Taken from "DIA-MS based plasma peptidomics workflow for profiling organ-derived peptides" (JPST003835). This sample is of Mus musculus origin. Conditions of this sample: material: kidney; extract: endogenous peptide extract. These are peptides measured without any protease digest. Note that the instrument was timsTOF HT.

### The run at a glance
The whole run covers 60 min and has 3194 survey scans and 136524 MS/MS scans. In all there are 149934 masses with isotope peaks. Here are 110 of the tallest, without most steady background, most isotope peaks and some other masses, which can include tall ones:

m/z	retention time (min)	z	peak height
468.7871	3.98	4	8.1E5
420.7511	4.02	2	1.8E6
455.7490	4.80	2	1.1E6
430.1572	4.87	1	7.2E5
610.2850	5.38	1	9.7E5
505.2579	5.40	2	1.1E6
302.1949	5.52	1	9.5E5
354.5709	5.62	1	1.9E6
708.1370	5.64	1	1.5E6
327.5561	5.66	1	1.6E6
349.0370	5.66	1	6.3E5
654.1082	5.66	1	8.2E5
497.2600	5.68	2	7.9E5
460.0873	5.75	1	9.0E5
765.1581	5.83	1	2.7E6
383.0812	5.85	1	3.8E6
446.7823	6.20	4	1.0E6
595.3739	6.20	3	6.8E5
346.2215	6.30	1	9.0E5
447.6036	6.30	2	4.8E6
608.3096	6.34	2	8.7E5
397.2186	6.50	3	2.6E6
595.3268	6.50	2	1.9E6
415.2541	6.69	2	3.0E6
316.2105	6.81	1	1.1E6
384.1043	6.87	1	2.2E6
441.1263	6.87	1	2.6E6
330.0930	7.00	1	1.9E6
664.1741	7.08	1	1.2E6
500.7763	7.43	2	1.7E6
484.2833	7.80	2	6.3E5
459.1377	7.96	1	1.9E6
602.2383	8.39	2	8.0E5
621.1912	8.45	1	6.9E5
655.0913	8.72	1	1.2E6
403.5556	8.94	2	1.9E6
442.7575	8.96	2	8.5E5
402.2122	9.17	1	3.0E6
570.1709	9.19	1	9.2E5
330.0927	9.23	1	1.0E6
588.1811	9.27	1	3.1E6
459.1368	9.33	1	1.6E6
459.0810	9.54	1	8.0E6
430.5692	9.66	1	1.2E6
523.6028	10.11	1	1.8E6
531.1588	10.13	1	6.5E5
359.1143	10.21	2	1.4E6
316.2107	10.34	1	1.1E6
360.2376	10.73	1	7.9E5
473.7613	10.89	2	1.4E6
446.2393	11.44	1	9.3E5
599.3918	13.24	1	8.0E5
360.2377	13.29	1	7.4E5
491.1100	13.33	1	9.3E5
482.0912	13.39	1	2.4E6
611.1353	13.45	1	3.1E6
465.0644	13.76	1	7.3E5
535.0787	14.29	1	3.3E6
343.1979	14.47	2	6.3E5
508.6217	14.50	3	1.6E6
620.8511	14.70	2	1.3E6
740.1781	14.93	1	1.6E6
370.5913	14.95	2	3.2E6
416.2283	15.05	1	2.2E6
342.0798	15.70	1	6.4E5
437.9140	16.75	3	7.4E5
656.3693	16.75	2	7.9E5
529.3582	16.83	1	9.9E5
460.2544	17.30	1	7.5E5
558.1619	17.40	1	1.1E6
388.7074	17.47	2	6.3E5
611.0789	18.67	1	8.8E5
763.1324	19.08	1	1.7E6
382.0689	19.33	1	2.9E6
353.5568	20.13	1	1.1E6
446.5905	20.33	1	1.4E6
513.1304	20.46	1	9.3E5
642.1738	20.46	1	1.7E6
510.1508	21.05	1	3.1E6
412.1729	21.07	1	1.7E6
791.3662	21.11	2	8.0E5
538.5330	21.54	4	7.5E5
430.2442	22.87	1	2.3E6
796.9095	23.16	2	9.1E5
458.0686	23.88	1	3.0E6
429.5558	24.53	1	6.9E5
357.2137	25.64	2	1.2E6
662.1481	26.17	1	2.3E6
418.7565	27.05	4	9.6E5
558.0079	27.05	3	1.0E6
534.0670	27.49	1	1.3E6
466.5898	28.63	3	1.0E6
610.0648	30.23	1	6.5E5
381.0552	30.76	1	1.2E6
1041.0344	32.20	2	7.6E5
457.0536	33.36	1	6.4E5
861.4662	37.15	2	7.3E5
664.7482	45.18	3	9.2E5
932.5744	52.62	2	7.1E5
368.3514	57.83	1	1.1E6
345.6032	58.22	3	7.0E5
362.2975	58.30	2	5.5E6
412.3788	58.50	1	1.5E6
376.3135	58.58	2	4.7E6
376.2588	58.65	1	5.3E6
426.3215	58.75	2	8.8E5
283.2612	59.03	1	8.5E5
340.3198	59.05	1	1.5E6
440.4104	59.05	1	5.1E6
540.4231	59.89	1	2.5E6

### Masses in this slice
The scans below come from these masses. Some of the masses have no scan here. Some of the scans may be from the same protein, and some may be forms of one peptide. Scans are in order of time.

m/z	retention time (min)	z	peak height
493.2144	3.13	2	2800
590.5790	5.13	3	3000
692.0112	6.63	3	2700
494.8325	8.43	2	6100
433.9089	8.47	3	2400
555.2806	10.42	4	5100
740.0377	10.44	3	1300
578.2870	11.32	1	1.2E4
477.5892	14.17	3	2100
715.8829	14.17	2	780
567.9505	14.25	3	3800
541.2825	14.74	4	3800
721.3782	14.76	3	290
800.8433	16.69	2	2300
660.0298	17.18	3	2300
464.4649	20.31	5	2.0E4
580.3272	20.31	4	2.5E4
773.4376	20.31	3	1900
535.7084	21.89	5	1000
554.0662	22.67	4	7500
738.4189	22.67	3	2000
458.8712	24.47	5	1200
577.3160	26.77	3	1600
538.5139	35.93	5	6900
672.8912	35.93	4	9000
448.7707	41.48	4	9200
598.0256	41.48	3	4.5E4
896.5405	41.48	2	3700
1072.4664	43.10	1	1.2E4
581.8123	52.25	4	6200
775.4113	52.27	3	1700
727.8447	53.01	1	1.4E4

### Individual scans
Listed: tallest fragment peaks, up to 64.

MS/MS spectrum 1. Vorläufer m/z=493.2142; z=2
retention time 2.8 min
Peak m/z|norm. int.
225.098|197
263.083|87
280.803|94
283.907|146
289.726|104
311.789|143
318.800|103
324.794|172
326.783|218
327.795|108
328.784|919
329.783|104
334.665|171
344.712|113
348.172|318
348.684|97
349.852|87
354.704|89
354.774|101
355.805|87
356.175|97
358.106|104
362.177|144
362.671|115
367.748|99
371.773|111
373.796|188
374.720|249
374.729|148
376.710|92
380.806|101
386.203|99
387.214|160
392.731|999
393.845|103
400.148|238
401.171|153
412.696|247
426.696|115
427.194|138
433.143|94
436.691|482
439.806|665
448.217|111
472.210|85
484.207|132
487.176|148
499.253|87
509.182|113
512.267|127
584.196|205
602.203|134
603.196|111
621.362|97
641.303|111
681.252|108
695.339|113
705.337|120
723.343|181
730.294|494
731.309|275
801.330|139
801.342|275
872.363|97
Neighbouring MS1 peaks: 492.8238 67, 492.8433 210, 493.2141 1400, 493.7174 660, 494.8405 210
Best hit: [+42.0106]-AAAKDSHED
Reliability: 99%
Lower-ranked matches: n/a
Protein: Ran-specific GTPase-activating protein (Ranbp1, P34022)
Assignments: 263.083 y2, 400.148 y3, 487.176 y4, 602.203 y5, 730.294 y6, 801.342 y7, 401.171 y7++, 872.363 y8, 436.691 y8++, 499.253 b5, 723.343 b7, 362.177 b7++, 426.696 b8++, 584.196 y5-H2O, 705.337 b7-H2O, 484.207 p-H2O++, 386.203 internal AAKD

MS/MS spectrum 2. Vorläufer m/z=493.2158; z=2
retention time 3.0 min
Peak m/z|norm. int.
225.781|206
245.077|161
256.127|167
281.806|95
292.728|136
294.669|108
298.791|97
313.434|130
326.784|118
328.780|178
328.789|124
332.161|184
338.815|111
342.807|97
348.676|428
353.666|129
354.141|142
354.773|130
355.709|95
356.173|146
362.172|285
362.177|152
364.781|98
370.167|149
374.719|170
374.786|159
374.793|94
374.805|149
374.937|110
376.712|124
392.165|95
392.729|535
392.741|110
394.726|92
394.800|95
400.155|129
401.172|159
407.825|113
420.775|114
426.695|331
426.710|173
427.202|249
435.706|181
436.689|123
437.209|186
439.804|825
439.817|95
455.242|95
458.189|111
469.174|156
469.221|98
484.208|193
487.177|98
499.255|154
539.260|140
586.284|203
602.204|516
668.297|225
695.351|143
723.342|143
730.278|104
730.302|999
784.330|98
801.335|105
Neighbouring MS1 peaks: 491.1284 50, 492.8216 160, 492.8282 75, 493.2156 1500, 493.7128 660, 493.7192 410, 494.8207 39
Same precursor as scan 1 and at about the same time. The peaks in common include that scan's b7++, b8++, y4, y5, y6, y7, y7++ and y8++.
Best hit: [+42.0106]-AAAKDSHED
Reliability: 99%
Lower-ranked matches: n/a
Protein: Ran-specific GTPase-activating protein (Ranbp1, P34022)
Assignments: 487.177 y4, 602.204 y5, 730.302 y6, 801.335 y7, 401.172 y7++, 436.689 y8++, 256.127 b3, 499.255 b5, 586.284 b6, 723.342 b7, 362.177 b7++, 426.695 b8++, 245.077 y2-H2O, 392.165 y7-H2O++, 695.351 a7, 484.208 p-H2O++, 354.141 internal SHE

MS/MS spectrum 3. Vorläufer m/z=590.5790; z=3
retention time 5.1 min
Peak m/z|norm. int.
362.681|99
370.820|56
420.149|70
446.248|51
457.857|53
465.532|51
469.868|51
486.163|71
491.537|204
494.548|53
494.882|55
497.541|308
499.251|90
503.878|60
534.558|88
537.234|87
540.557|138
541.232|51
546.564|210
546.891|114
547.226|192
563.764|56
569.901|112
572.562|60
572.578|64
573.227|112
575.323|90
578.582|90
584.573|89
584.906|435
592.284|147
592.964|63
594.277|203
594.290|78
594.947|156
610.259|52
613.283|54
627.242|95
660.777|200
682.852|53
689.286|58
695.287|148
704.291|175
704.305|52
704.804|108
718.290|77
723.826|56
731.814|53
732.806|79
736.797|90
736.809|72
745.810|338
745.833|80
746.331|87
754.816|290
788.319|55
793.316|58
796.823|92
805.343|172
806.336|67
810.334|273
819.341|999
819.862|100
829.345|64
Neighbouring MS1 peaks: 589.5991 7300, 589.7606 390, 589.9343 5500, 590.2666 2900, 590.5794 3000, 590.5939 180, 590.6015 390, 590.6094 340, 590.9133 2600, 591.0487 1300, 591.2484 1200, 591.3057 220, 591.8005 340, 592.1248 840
Best hit: [+42.0106]-AAAKDSHEDHDTSTEN
Reliability: 90%
Lower-ranked matches: n/a
Protein: Ran-specific GTPase-activating protein (Ranbp1, P34022)
Assignments: 793.316 y14++, 499.251 b5, 610.259 b11++, 660.777 b12++, 704.291 b13++, 754.816 b14++, 819.341 b15++, 627.242 y11-H2O++, 695.287 b13-H2O++, 745.810 b14-H2O++, 810.334 b15-H2O++, 584.573 p-H2O+++, 584.906 p-NH3+++

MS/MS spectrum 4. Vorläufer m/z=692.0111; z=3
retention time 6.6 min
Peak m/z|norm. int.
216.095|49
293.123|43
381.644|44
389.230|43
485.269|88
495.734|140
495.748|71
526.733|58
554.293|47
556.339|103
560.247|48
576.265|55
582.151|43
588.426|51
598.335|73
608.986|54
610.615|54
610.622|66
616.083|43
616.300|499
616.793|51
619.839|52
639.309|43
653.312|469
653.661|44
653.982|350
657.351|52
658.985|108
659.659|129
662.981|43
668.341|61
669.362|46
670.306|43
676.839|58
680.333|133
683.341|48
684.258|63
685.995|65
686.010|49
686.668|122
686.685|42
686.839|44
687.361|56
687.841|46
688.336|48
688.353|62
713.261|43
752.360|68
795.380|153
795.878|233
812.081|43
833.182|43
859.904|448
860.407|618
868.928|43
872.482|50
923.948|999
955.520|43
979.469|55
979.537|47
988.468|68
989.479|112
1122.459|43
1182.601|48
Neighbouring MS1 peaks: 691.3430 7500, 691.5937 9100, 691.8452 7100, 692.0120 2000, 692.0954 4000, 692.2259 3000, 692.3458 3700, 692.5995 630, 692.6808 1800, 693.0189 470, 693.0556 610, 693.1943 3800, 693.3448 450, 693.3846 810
Best hit: VQKESQAALEERESERNA
Reliability: 90%
Lower-ranked matches: n/a
Protein: Protein O-GlcNAcase (Oga, Q9EQQ9)
Assignments: 576.265 y5, 495.734 y8++, 560.247 y9++, 616.793 y10++, 687.841 y12++, 795.380 y14++, 859.904 y15++, 923.948 y16++, 616.300 y16+++, 658.985 y17+++, 485.269 b4, 955.520 b9, 979.469 y17-NH3++, 554.293 b5-H2O, 683.341 b6-NH3, 676.839 b12-NH3++, 686.010 p-H2O+++, 795.878 y14++ 13C, 860.407 y15++ 13C

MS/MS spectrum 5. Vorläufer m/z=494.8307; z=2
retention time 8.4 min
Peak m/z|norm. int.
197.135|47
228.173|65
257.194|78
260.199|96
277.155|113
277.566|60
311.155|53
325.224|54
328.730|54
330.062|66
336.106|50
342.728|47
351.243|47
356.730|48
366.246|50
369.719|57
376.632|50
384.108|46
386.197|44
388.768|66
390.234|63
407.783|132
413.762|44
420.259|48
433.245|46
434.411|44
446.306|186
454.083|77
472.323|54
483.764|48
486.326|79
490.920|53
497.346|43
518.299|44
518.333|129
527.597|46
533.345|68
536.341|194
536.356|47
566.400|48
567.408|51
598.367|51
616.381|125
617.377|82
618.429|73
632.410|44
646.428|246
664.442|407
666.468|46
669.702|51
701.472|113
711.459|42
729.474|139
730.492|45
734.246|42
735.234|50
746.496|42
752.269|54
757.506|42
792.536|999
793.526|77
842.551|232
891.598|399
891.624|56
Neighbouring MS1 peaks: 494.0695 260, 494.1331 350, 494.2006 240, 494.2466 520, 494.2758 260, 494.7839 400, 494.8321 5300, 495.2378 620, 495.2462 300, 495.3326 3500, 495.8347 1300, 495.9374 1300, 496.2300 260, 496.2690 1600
Best hit: PVKKYLLK
Reliability: 99%
Lower-ranked matches: n/a
Protein: Epithelial sodium channel subunit beta (Scnn1b, Q9WU38)
Assignments: 260.199 y2, 536.341 y4, 664.442 y5, 792.536 y6, 891.598 y7, 446.306 y7++, 325.224 b3, 616.381 b5, 729.474 b6, 842.551 b7, 518.333 y4-H2O, 598.367 b5-H2O, 711.459 b6-H2O, 356.730 b6-NH3++, 701.472 a6, 486.326 p-NH3++, 228.173 internal VK, 277.155 internal YL, 420.259 internal KKY, 533.345 internal KKYL

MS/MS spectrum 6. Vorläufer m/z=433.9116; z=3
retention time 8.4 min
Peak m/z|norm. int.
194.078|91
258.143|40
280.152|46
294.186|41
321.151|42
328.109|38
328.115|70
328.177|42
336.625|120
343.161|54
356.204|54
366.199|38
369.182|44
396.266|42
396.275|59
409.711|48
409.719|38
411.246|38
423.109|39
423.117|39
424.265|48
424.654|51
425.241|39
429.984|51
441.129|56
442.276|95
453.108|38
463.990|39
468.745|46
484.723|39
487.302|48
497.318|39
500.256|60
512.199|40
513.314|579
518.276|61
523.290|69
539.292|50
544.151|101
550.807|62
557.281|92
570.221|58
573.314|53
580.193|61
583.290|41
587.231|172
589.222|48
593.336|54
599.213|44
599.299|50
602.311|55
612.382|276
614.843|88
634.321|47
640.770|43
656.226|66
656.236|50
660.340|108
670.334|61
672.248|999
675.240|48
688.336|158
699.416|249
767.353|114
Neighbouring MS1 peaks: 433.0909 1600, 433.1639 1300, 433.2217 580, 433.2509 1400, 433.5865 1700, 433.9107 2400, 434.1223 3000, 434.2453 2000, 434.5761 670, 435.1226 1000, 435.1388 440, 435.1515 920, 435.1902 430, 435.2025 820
Best hit: AQRSGTSVGRPLA
Reliability: 99%
Lower-ranked matches: n/a
Protein: Aflatoxin B1 aldehyde reductase member 2 (Akr7a2, Q8CG76)
Assignments: 513.314 y5, 612.382 y6, 699.416 y7, 550.807 y11++, 614.843 y12++, 356.204 b3, 500.256 b5, 688.336 b7, 583.290 b6-H2O, 660.340 a7, 424.265 internal GRPL

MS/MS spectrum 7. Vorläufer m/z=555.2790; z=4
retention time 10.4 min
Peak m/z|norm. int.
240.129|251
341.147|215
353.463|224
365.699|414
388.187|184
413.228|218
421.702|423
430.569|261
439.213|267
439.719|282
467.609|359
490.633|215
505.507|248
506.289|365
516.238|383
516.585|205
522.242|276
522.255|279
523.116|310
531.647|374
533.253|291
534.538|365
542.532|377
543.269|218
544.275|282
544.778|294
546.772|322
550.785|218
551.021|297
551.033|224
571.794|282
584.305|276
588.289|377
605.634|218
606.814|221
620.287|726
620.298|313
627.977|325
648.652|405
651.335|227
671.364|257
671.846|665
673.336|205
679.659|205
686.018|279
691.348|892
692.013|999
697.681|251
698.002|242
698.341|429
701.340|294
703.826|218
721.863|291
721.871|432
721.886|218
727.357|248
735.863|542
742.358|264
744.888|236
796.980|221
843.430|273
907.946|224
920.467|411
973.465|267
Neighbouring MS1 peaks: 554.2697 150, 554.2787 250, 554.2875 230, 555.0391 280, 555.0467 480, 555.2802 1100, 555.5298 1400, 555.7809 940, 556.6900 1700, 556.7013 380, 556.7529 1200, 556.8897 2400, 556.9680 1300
Best hit: ALSVREAREEAEEKSEEKQ
Reliability: 90%
Lower-ranked matches: n/a
Protein: Ran-specific GTPase-activating protein (Ranbp1, P34022)
Assignments: 533.253 y4, 620.287 y5, 439.213 y7++, 606.814 b11++, 735.863 b13++, 843.430 b15++, 907.946 b16++, 605.634 b16+++, 648.652 b17+++, 691.348 b18+++, 516.238 y4-NH3, 727.357 b13-NH3++, 550.785 p-H2O++++, 551.021 p-NH3++++, 439.719 y7++ 13C, 551.033 p-H2O++++ 13C

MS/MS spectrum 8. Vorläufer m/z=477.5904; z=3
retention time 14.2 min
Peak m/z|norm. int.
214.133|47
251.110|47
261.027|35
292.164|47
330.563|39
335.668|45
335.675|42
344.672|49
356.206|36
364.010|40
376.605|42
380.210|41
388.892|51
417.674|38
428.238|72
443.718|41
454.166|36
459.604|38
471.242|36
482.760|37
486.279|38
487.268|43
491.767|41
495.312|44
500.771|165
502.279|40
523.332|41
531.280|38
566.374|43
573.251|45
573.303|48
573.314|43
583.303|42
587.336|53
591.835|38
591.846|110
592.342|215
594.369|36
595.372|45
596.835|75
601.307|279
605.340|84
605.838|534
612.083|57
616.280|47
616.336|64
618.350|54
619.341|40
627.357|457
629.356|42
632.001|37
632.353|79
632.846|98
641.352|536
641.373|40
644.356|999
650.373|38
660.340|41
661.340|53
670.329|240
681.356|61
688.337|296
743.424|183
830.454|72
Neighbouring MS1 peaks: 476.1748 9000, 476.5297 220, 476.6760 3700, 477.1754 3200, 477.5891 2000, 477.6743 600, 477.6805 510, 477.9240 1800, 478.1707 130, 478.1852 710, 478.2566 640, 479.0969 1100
Compared with scan 6, the neutral mass is about 131.04 Da heavier. The peaks in common include scan 6's b3 and b7. Moved by the same mass, divided by the ion's charge: scan 6's y5 to 644.356 (y6 here), y6 to 743.424 (y7 here), y7 to 830.454 (y8 here), y11++ to 616.336 (y12++ here).
Best hit: AQRSGTSVGRPLAM
Reliability: 99%
Lower-ranked matches: n/a
Protein: Aflatoxin B1 aldehyde reductase member 2 (Akr7a2, Q8CG76)
Assignments: 587.336 y5, 644.356 y6, 743.424 y7, 830.454 y8, 616.336 y12++, 356.206 b3, 601.307 b6, 688.337 b7, 344.672 b7++, 500.771 b10++, 605.838 b12++, 641.352 b13++, 583.303 b6-H2O, 670.329 b7-H2O, 335.668 b7-H2O++, 491.767 b10-H2O++, 596.835 b12-H2O++, 632.353 b13-H2O++, 632.846 b13-NH3++, 573.314 a6, 660.340 a7

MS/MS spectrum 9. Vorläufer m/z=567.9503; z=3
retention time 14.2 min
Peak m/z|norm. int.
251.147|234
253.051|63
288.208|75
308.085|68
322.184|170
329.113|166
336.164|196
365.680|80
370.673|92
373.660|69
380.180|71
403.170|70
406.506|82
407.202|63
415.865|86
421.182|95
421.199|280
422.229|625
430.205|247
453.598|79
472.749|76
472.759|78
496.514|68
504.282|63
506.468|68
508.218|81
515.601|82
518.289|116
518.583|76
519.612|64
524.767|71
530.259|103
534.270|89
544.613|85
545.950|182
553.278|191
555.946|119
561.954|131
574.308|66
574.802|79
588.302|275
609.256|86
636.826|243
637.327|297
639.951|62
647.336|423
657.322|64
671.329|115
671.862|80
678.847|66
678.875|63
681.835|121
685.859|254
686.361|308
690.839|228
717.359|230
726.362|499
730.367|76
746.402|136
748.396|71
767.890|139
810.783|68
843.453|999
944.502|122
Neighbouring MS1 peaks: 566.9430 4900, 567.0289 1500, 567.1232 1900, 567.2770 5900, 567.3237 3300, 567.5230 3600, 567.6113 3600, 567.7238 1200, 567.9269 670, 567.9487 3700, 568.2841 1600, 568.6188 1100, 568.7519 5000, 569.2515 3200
Best hit: LHAPDHSTPVEETLR
Reliability: 90%
Lower-ranked matches: n/a
Protein: Aflatoxin B1 aldehyde reductase member 2 (Akr7a2, Q8CG76)
Assignments: 288.208 y2, 518.289 y4, 647.336 y5, 746.402 y6, 843.453 y7, 422.229 y7++, 944.502 y8, 472.759 y8++, 690.839 y12++, 726.362 y13++, 530.259 y14+++, 251.147 b2, 322.184 b3, 534.270 b5, 671.329 b6, 336.164 b6++, 430.205 b8++, 657.322 b12++, 681.835 y12-H2O++, 717.359 y13-H2O++, 370.673 b7-H2O++, 421.199 b8-H2O++, 561.954 p-H2O+++, 421.182 internal HAPD

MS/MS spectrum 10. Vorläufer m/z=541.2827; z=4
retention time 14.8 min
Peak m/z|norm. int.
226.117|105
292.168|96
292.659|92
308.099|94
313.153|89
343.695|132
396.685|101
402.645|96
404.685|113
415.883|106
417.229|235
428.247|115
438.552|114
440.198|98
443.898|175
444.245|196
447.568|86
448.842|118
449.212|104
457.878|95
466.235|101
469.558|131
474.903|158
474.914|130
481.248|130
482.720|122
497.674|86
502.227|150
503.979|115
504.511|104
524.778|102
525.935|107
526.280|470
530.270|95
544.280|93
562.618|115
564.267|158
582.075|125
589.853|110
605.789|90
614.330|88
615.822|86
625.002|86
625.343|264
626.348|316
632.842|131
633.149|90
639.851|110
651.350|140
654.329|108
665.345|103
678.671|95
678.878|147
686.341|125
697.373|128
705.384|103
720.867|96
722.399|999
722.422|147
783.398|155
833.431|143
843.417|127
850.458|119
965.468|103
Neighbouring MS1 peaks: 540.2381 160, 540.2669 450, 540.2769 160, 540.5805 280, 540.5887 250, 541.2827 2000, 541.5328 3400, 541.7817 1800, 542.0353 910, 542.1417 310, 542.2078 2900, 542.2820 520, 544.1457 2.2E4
Best hit: GKYKYEDKDGKQPVGRFF
Reliability: 99%
Lower-ranked matches: n/a
Protein: Aflatoxin B1 aldehyde reductase member 2 (Akr7a2, Q8CG76)
Assignments: 313.153 y2, 526.280 y4, 625.343 y5, 722.399 y6, 850.458 y7, 639.851 y11++, 697.373 y12++, 843.417 y14++, 562.618 y14+++, 564.267 b9++, 720.867 b12++, 705.384 y6-NH3, 833.431 y7-NH3

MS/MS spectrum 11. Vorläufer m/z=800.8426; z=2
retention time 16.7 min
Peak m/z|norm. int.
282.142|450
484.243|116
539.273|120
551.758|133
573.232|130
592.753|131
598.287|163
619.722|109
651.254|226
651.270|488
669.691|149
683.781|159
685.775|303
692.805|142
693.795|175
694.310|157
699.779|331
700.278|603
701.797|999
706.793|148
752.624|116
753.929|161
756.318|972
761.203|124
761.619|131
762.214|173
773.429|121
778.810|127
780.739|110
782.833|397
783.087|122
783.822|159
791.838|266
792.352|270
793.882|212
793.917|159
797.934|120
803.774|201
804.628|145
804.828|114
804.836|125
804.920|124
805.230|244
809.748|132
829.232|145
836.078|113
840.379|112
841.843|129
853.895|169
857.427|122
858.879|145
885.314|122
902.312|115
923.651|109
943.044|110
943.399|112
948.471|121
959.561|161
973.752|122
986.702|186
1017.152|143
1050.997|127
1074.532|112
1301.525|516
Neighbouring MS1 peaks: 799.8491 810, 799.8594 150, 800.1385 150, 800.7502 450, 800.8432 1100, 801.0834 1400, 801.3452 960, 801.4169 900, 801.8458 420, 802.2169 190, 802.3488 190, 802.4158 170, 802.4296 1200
Best hit: PTTPSGDESMEEHLA
Reliability: 90%
Lower-ranked matches: n/a
Protein: Uncharacterized protein (2310061I04Rik, Q3UM69)
Assignments: 598.287 y5, 1301.525 y12, 651.270 y12++, 701.797 y13++, 484.243 b5, 699.779 b13++, 756.318 b14++, 282.142 b3-H2O, 791.838 p-H2O++

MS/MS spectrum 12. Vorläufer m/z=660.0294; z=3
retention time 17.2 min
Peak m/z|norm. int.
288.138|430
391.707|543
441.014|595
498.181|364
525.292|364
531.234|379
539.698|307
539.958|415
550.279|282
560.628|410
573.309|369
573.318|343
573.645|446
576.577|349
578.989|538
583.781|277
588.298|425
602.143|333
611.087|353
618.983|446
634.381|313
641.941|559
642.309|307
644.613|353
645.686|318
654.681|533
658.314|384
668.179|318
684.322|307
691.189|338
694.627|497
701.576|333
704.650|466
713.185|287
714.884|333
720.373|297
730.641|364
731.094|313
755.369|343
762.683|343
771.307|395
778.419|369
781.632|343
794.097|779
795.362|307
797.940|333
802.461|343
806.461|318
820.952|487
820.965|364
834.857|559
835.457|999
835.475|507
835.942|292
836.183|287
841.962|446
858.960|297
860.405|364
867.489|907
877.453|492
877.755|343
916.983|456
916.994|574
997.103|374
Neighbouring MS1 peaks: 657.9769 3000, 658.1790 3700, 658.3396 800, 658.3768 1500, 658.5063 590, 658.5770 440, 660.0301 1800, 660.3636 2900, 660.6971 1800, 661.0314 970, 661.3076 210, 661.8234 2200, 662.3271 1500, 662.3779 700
Best hit: MLPSTSRRLNHYVLYK
Reliability: 35%
Lower-ranked matches: n/a
Protein: 26S proteasome non-ATPase regulatory subunit 3 (Psmd3, P14685), if the peptide is right
Assignments: 525.292 y8++, 867.489 y14++, 778.419 b13++, 858.960 y14-NH3++, 720.373 b12-NH3++

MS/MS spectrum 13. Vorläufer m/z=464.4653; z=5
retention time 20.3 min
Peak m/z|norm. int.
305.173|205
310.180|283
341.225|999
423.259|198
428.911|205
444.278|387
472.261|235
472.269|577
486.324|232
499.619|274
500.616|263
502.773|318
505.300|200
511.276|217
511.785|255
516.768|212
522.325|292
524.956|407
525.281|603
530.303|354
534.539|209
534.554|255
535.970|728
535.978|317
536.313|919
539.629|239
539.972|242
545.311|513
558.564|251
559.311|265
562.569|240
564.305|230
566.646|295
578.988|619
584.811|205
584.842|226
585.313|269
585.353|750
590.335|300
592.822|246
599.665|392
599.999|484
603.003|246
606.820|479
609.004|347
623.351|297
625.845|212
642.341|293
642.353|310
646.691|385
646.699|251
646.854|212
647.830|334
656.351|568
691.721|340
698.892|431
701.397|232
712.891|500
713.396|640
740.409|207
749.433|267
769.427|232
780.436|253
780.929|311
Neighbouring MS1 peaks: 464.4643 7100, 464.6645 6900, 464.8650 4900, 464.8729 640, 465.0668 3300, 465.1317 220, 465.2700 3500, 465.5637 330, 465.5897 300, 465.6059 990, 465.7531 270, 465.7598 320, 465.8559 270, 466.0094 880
Best hit: ALRMLPSTSRRLNHYVLYK
Reliability: 99%
Lower-ranked matches: n/a
Protein: 26S proteasome non-ATPase regulatory subunit 3 (Psmd3, P14685)
Assignments: 310.180 y2, 423.259 y3, 522.325 y4, 341.225 b3, 472.269 b4, 585.353 b5, 769.427 b7, 499.619 b13+++, 545.311 b14+++, 599.665 b15+++, 505.300 y4-NH3, 740.409 b13-NH3++, 599.999 b15+++ 13C

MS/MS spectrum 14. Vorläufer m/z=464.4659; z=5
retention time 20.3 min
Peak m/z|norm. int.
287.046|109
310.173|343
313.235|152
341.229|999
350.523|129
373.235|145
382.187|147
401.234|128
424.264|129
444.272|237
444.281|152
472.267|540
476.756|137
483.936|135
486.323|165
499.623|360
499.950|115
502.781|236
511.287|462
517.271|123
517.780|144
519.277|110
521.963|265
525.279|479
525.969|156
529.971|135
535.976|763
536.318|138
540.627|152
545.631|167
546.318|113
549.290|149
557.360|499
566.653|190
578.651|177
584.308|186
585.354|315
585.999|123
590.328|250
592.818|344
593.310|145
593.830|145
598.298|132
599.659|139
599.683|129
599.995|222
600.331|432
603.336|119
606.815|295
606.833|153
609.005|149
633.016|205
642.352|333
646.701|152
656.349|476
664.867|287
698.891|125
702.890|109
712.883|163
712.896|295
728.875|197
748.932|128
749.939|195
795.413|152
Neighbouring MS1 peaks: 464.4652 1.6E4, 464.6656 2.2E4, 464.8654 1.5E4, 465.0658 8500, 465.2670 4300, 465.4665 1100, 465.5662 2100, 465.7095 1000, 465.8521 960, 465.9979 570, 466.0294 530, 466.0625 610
Same precursor as scan 13 and at about the same time. Shared peaks include that scan's b3, b4, b5, b13+++, b15+++ and y2.
Best hit: ALRMLPSTSRRLNHYVLYK
Reliability: 90%
Lower-ranked matches: n/a
Protein: 26S proteasome non-ATPase regulatory subunit 3 (Psmd3, P14685)
Assignments: 310.173 y2, 603.336 y9++, 578.651 y14+++, 341.229 b3, 472.267 b4, 585.354 b5, 748.932 b13++, 499.623 b13+++, 599.659 b15+++, 313.235 a3, 444.272 a4, 557.360 a5, 401.234 internal LRM, 599.995 b15+++ 13C, 600.331 b15+++ 13C2

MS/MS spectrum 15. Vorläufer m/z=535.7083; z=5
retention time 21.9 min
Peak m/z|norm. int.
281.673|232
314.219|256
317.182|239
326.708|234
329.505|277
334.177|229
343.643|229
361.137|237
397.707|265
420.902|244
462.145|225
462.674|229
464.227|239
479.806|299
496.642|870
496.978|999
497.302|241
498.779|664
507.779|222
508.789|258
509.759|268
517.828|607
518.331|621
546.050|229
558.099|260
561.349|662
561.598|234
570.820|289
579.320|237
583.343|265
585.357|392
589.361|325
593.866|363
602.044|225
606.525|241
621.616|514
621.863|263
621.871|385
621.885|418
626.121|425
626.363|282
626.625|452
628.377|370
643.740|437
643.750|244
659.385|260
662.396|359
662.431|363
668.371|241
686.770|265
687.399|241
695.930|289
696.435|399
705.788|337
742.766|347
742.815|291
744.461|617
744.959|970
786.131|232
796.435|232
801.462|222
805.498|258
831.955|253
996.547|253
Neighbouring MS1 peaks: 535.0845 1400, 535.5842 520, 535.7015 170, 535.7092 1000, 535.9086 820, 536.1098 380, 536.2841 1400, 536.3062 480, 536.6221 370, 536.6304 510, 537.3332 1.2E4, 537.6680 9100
Best hit: [+42.0106]-MEEEGKKGKKPGIVSPFKRVFLK
Reliability: 90%
Lower-ranked matches: n/a
Protein: Cerebral cavernous malformations protein 2 homolog (Ccm2, Q8K2Y9)
Assignments: 662.431 y5, 517.828 y8++, 561.349 y9++, 695.930 y12++, 744.461 y13++, 496.642 y13+++, 643.740 y17+++, 496.978 y13+++ 13C, 518.331 y8++ 13C, 696.435 y12++ 13C, 744.959 y13++ 13C

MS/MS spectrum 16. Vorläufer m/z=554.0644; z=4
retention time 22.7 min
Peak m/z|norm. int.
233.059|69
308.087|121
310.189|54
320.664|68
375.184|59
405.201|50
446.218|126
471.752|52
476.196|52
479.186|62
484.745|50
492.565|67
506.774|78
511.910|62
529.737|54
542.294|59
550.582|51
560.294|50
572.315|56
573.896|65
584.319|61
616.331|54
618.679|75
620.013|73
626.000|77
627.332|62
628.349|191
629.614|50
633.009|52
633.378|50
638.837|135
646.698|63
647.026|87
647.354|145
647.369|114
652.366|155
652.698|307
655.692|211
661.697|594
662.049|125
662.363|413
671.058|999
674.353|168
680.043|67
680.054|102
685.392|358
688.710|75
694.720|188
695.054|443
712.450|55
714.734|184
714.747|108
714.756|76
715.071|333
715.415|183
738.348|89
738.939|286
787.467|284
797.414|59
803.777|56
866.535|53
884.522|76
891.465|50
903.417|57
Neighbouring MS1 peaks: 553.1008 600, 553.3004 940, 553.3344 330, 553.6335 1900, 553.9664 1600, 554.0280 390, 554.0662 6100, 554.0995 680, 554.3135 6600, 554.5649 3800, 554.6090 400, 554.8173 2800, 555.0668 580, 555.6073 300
Best hit: AMSRPPPPRAASGAPLRPATVL
Reliability: 90%
Lower-ranked matches: n/a
Protein: Aflatoxin B1 aldehyde reductase member 2 (Akr7a2, Q8CG76)
Assignments: 866.535 y8, 738.939 y15++, 787.467 y16++, 884.522 y18++, 671.058 y20+++, 714.734 y21+++, 446.218 b4, 320.664 b6++, 638.837 b13++, 674.353 b14++, 661.697 b20+++, 694.720 b21+++, 375.184 internal MSR, 695.054 b21+++ 13C, 715.071 y21+++ 13C

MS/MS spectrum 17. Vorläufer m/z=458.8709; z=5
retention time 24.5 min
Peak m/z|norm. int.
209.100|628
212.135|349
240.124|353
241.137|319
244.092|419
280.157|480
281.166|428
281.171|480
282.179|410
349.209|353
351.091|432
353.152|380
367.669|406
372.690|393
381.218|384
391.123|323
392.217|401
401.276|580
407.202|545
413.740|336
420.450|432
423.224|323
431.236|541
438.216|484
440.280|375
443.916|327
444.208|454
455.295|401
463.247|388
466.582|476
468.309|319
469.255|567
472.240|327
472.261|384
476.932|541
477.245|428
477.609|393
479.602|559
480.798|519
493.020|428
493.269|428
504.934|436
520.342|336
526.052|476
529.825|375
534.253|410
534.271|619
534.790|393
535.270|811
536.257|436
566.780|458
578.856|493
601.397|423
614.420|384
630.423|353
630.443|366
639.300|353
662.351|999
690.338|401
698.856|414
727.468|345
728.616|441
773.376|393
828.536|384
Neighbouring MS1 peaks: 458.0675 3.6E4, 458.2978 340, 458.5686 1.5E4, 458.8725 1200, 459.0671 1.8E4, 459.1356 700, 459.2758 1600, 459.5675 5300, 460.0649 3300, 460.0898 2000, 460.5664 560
Best hit: none found

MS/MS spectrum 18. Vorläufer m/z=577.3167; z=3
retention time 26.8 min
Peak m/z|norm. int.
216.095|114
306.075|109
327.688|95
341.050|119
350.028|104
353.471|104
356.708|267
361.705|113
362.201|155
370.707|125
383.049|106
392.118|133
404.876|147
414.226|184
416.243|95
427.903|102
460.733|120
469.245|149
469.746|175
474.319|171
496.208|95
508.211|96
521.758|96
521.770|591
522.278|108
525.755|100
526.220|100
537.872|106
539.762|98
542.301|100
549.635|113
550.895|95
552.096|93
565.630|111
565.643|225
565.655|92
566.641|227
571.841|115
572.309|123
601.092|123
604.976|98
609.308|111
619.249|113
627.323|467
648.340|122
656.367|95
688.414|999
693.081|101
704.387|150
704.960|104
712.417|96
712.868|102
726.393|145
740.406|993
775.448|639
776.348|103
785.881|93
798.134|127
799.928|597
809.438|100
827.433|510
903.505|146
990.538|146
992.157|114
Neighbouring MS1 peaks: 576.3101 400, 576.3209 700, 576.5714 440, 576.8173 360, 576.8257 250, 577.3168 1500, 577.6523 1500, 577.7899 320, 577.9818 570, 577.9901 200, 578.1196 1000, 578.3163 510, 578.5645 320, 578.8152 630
Best hit: SQRPASLSQSPRVGFL
Reliability: 99%
Lower-ranked matches: n/a
Protein: WD repeat-containing protein 91 (Wdr91, Q7TMQ7)
Assignments: 688.414 y6, 775.448 y7, 903.505 y8, 990.538 y9, 216.095 b2, 469.245 b4, 627.323 b6, 740.406 b7, 370.707 b7++, 827.433 b8, 414.226 b8++, 521.770 b10++, 648.340 b12++, 726.393 b14++, 799.928 b15++, 522.278 b5-H2O, 609.308 b6-H2O, 361.705 b7-H2O++, 809.438 b8-H2O, 469.746 b9-NH3++

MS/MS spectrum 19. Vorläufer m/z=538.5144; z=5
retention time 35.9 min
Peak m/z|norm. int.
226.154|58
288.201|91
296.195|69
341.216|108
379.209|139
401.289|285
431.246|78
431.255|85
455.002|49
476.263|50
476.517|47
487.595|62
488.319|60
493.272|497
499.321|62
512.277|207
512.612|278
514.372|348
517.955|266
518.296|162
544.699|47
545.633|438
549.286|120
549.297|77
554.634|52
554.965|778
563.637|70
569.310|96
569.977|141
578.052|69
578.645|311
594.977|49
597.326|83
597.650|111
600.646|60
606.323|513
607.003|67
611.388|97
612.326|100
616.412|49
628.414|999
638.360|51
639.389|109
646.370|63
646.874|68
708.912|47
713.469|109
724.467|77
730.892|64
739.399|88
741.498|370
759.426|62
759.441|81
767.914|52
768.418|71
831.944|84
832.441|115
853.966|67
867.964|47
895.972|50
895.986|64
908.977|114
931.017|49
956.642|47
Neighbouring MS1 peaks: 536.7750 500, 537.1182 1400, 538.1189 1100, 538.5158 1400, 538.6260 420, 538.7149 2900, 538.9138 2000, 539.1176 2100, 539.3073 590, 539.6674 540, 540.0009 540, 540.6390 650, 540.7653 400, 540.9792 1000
Best hit: ARLRTATLRHDADGQATLLNLLLR
Reliability: 90%
Lower-ranked matches: n/a
Protein: 26S proteasome non-ATPase regulatory subunit 3 (Psmd3, P14685)
Assignments: 288.201 y2, 401.289 y3, 514.372 y4, 628.414 y5, 741.498 y6, 646.370 b11++, 431.246 b11+++, 739.399 b13++, 493.272 b13+++, 767.914 b14++, 512.277 b14+++, 831.944 b15++, 554.965 b15+++, 578.645 b16+++, 612.326 b17+++, 611.388 y5-NH3, 724.467 y6-NH3, 730.892 b13-NH3++, 908.977 b17-H2O++, 341.216 internal LLN, 512.612 b14+++ 13C, 646.874 b11++ 13C, 768.418 b14++ 13C, 832.441 b15++ 13C

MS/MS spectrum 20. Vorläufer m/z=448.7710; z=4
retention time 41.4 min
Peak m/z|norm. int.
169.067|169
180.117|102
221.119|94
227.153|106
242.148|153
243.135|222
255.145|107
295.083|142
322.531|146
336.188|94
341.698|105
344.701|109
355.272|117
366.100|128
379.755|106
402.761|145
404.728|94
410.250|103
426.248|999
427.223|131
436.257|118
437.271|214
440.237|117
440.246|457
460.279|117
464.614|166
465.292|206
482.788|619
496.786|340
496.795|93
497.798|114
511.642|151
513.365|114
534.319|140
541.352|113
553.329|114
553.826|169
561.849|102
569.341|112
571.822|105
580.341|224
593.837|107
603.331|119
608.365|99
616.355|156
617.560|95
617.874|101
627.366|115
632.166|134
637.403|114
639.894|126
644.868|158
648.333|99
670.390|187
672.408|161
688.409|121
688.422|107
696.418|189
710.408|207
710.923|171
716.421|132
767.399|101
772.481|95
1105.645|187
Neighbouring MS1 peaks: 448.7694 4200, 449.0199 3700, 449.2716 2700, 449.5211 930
Best hit: IGKRNFYIIKWLQL
Reliability: 99%
Lower-ranked matches: n/a
Protein: Tyrosine--tRNA ligase, mitochondrial (Yars2, Q8BYL4)
Assignments: 569.341 b5, 716.421 b6, 440.246 b7++, 496.786 b8++, 1105.645 b9, 553.329 b9++, 710.408 b11++, 511.642 b12+++, 242.148 y2-H2O, 243.135 y2-NH3, 670.390 y5-NH3, 608.365 b10-H2O++, 541.352 a5, 688.422 a6, 355.272 internal IIK

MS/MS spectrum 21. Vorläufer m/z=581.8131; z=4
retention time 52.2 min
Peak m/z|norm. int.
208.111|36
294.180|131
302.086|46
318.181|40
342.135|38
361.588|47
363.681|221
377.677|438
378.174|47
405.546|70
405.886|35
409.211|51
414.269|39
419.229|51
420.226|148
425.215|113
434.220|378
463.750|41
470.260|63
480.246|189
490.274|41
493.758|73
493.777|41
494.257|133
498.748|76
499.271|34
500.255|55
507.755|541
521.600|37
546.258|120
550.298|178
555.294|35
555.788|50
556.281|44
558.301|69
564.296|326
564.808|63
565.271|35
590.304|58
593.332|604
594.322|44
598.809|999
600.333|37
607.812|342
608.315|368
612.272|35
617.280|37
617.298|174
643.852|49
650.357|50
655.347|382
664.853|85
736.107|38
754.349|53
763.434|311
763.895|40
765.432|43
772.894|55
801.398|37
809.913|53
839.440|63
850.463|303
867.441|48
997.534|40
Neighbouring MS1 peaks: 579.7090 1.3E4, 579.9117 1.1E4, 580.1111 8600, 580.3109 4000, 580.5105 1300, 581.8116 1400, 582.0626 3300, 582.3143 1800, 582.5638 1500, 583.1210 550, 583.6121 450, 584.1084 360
Best hit: RDHHAHLFLSIFSGILADFK
Reliability: 99%
Lower-ranked matches: n/a
Protein: 4-aminobutyrate aminotransferase, mitochondrial (Abat, P61922)
Assignments: 294.180 y2, 409.211 y3, 480.246 y4, 593.332 y5, 763.434 y7, 850.463 y8, 997.534 y9, 499.271 y9++, 546.258 b4, 617.298 b5, 754.349 b6, 377.677 b6++, 867.441 b7, 434.220 b7++, 507.755 b8++, 564.296 b9++, 607.812 b10++, 405.546 b10+++, 809.913 b14++, 490.274 y9-H2O++, 425.215 b7-H2O++, 498.748 b8-H2O++, 555.294 b9-H2O++, 555.788 b9-NH3++, 598.809 b10-H2O++, 655.347 b11-H2O++, 772.894 b13-NH3++, 801.398 b14-NH3++, 839.440 a7, 608.315 b10++ 13C

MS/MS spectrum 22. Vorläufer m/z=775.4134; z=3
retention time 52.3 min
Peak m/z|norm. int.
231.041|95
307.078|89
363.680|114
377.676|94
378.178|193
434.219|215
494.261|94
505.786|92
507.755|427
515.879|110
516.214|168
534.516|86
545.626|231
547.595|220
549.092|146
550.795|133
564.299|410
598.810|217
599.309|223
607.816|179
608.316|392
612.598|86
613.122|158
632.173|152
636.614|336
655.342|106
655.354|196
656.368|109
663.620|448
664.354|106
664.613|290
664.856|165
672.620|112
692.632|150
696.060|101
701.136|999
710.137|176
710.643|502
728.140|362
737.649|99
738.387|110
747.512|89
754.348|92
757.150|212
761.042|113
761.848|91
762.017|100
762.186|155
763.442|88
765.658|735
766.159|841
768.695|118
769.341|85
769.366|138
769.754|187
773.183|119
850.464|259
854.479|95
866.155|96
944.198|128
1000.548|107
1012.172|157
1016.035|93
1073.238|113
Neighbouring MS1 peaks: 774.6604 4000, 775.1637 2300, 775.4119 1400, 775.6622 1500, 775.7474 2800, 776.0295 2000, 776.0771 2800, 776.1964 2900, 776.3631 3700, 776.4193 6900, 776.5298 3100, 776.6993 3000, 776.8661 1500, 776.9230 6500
The same neutral mass as scan 21, in a different charge state and at about the same time. Recurring here: scan 21's b6, b6++, b7++, b8++, b9++, b10++, y7 and y8.
Best hit: RDHHAHLFLSIFSGILADFK
Reliability: 99%
Lower-ranked matches: n/a
Protein: 4-aminobutyrate aminotransferase, mitochondrial (Abat, P61922)
Assignments: 763.442 y7, 850.464 y8, 854.479 y15++, 754.348 b6, 377.676 b6++, 434.219 b7++, 507.755 b8++, 564.299 b9++, 607.816 b10++, 664.354 b11++, 1016.035 b18++, 598.810 b10-H2O++, 599.309 b10-NH3++, 655.354 b11-H2O++, 769.754 p-NH3+++, 664.856 b11++ 13C

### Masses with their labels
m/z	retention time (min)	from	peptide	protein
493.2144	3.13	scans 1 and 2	[+42.0106]-AAAKDSHED	Ranbp1
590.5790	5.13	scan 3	[+42.0106]-AAAKDSHEDHDTSTEN	Ranbp1
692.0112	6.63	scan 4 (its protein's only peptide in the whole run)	VQKESQAALEERESERNA	Oga (rests on one peptide)
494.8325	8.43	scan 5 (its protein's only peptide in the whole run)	PVKKYLLK	Scnn1b (rests on one peptide)
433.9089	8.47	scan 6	AQRSGTSVGRPLA	Akr7a2
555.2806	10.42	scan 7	ALSVREAREEAEEKSEEKQ	Ranbp1
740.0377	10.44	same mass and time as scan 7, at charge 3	ALSVREAREEAEEKSEEKQ	Ranbp1
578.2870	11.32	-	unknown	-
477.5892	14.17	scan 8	AQRSGTSVGRPLAM	Akr7a2
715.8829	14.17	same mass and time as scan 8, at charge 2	AQRSGTSVGRPLAM	Akr7a2
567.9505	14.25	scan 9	LHAPDHSTPVEETLR	Akr7a2
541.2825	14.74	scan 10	GKYKYEDKDGKQPVGRFF	Akr7a2
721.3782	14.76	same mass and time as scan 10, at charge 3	GKYKYEDKDGKQPVGRFF	Akr7a2
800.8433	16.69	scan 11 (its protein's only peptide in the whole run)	PTTPSGDESMEEHLA	Uncharacterized protein (Q3UM69) (rests on one peptide)
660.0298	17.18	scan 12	MLPSTSRRLNHYVLYK (only a guess)	Psmd3, if the peptide is right
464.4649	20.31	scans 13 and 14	ALRMLPSTSRRLNHYVLYK	Psmd3
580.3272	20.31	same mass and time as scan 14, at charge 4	ALRMLPSTSRRLNHYVLYK	Psmd3
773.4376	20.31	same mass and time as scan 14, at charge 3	ALRMLPSTSRRLNHYVLYK	Psmd3
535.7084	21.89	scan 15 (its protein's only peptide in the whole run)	[+42.0106]-MEEEGKKGKKPGIVSPFKRVFLK	Ccm2 (rests on one peptide)
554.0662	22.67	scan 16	AMSRPPPPRAASGAPLRPATVL	Akr7a2
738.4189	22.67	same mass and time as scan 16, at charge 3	AMSRPPPPRAASGAPLRPATVL	Akr7a2
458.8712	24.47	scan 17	unknown	-
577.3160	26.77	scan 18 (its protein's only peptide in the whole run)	SQRPASLSQSPRVGFL	Wdr91 (rests on one peptide)
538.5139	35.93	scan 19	ARLRTATLRHDADGQATLLNLLLR	Psmd3
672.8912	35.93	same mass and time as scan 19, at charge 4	ARLRTATLRHDADGQATLLNLLLR	Psmd3
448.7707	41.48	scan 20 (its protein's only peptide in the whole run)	IGKRNFYIIKWLQL	Yars2 (rests on one peptide)
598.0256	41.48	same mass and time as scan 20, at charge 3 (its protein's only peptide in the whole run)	IGKRNFYIIKWLQL	Yars2 (rests on one peptide)
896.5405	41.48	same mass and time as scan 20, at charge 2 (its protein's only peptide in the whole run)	IGKRNFYIIKWLQL	Yars2 (rests on one peptide)
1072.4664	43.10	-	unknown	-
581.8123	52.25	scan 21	RDHHAHLFLSIFSGILADFK	Abat
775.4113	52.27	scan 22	RDHHAHLFLSIFSGILADFK	Abat
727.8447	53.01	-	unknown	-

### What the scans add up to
- Scans 1, 2, 3 and 7: 3 peptides of Ran-specific GTPase-activating protein (Ranbp1, P34022). These scans cover residues 2-17 and 185-203 of its 203 residues.
- Scans 6, 8, 9, 10 and 16: 5 peptides of Aflatoxin B1 aldehyde reductase member 2 (Akr7a2, Q8CG76). These scans cover residues 17-50, 148-162 and 243-260 of its 367 residues.
- Scans 13, 14 and 19: 2 peptides of 26S proteasome non-ATPase regulatory subunit 3 (Psmd3, P14685). These scans cover residues 93-111 and 229-252 of its 530 residues. Scan 12 may belong here too.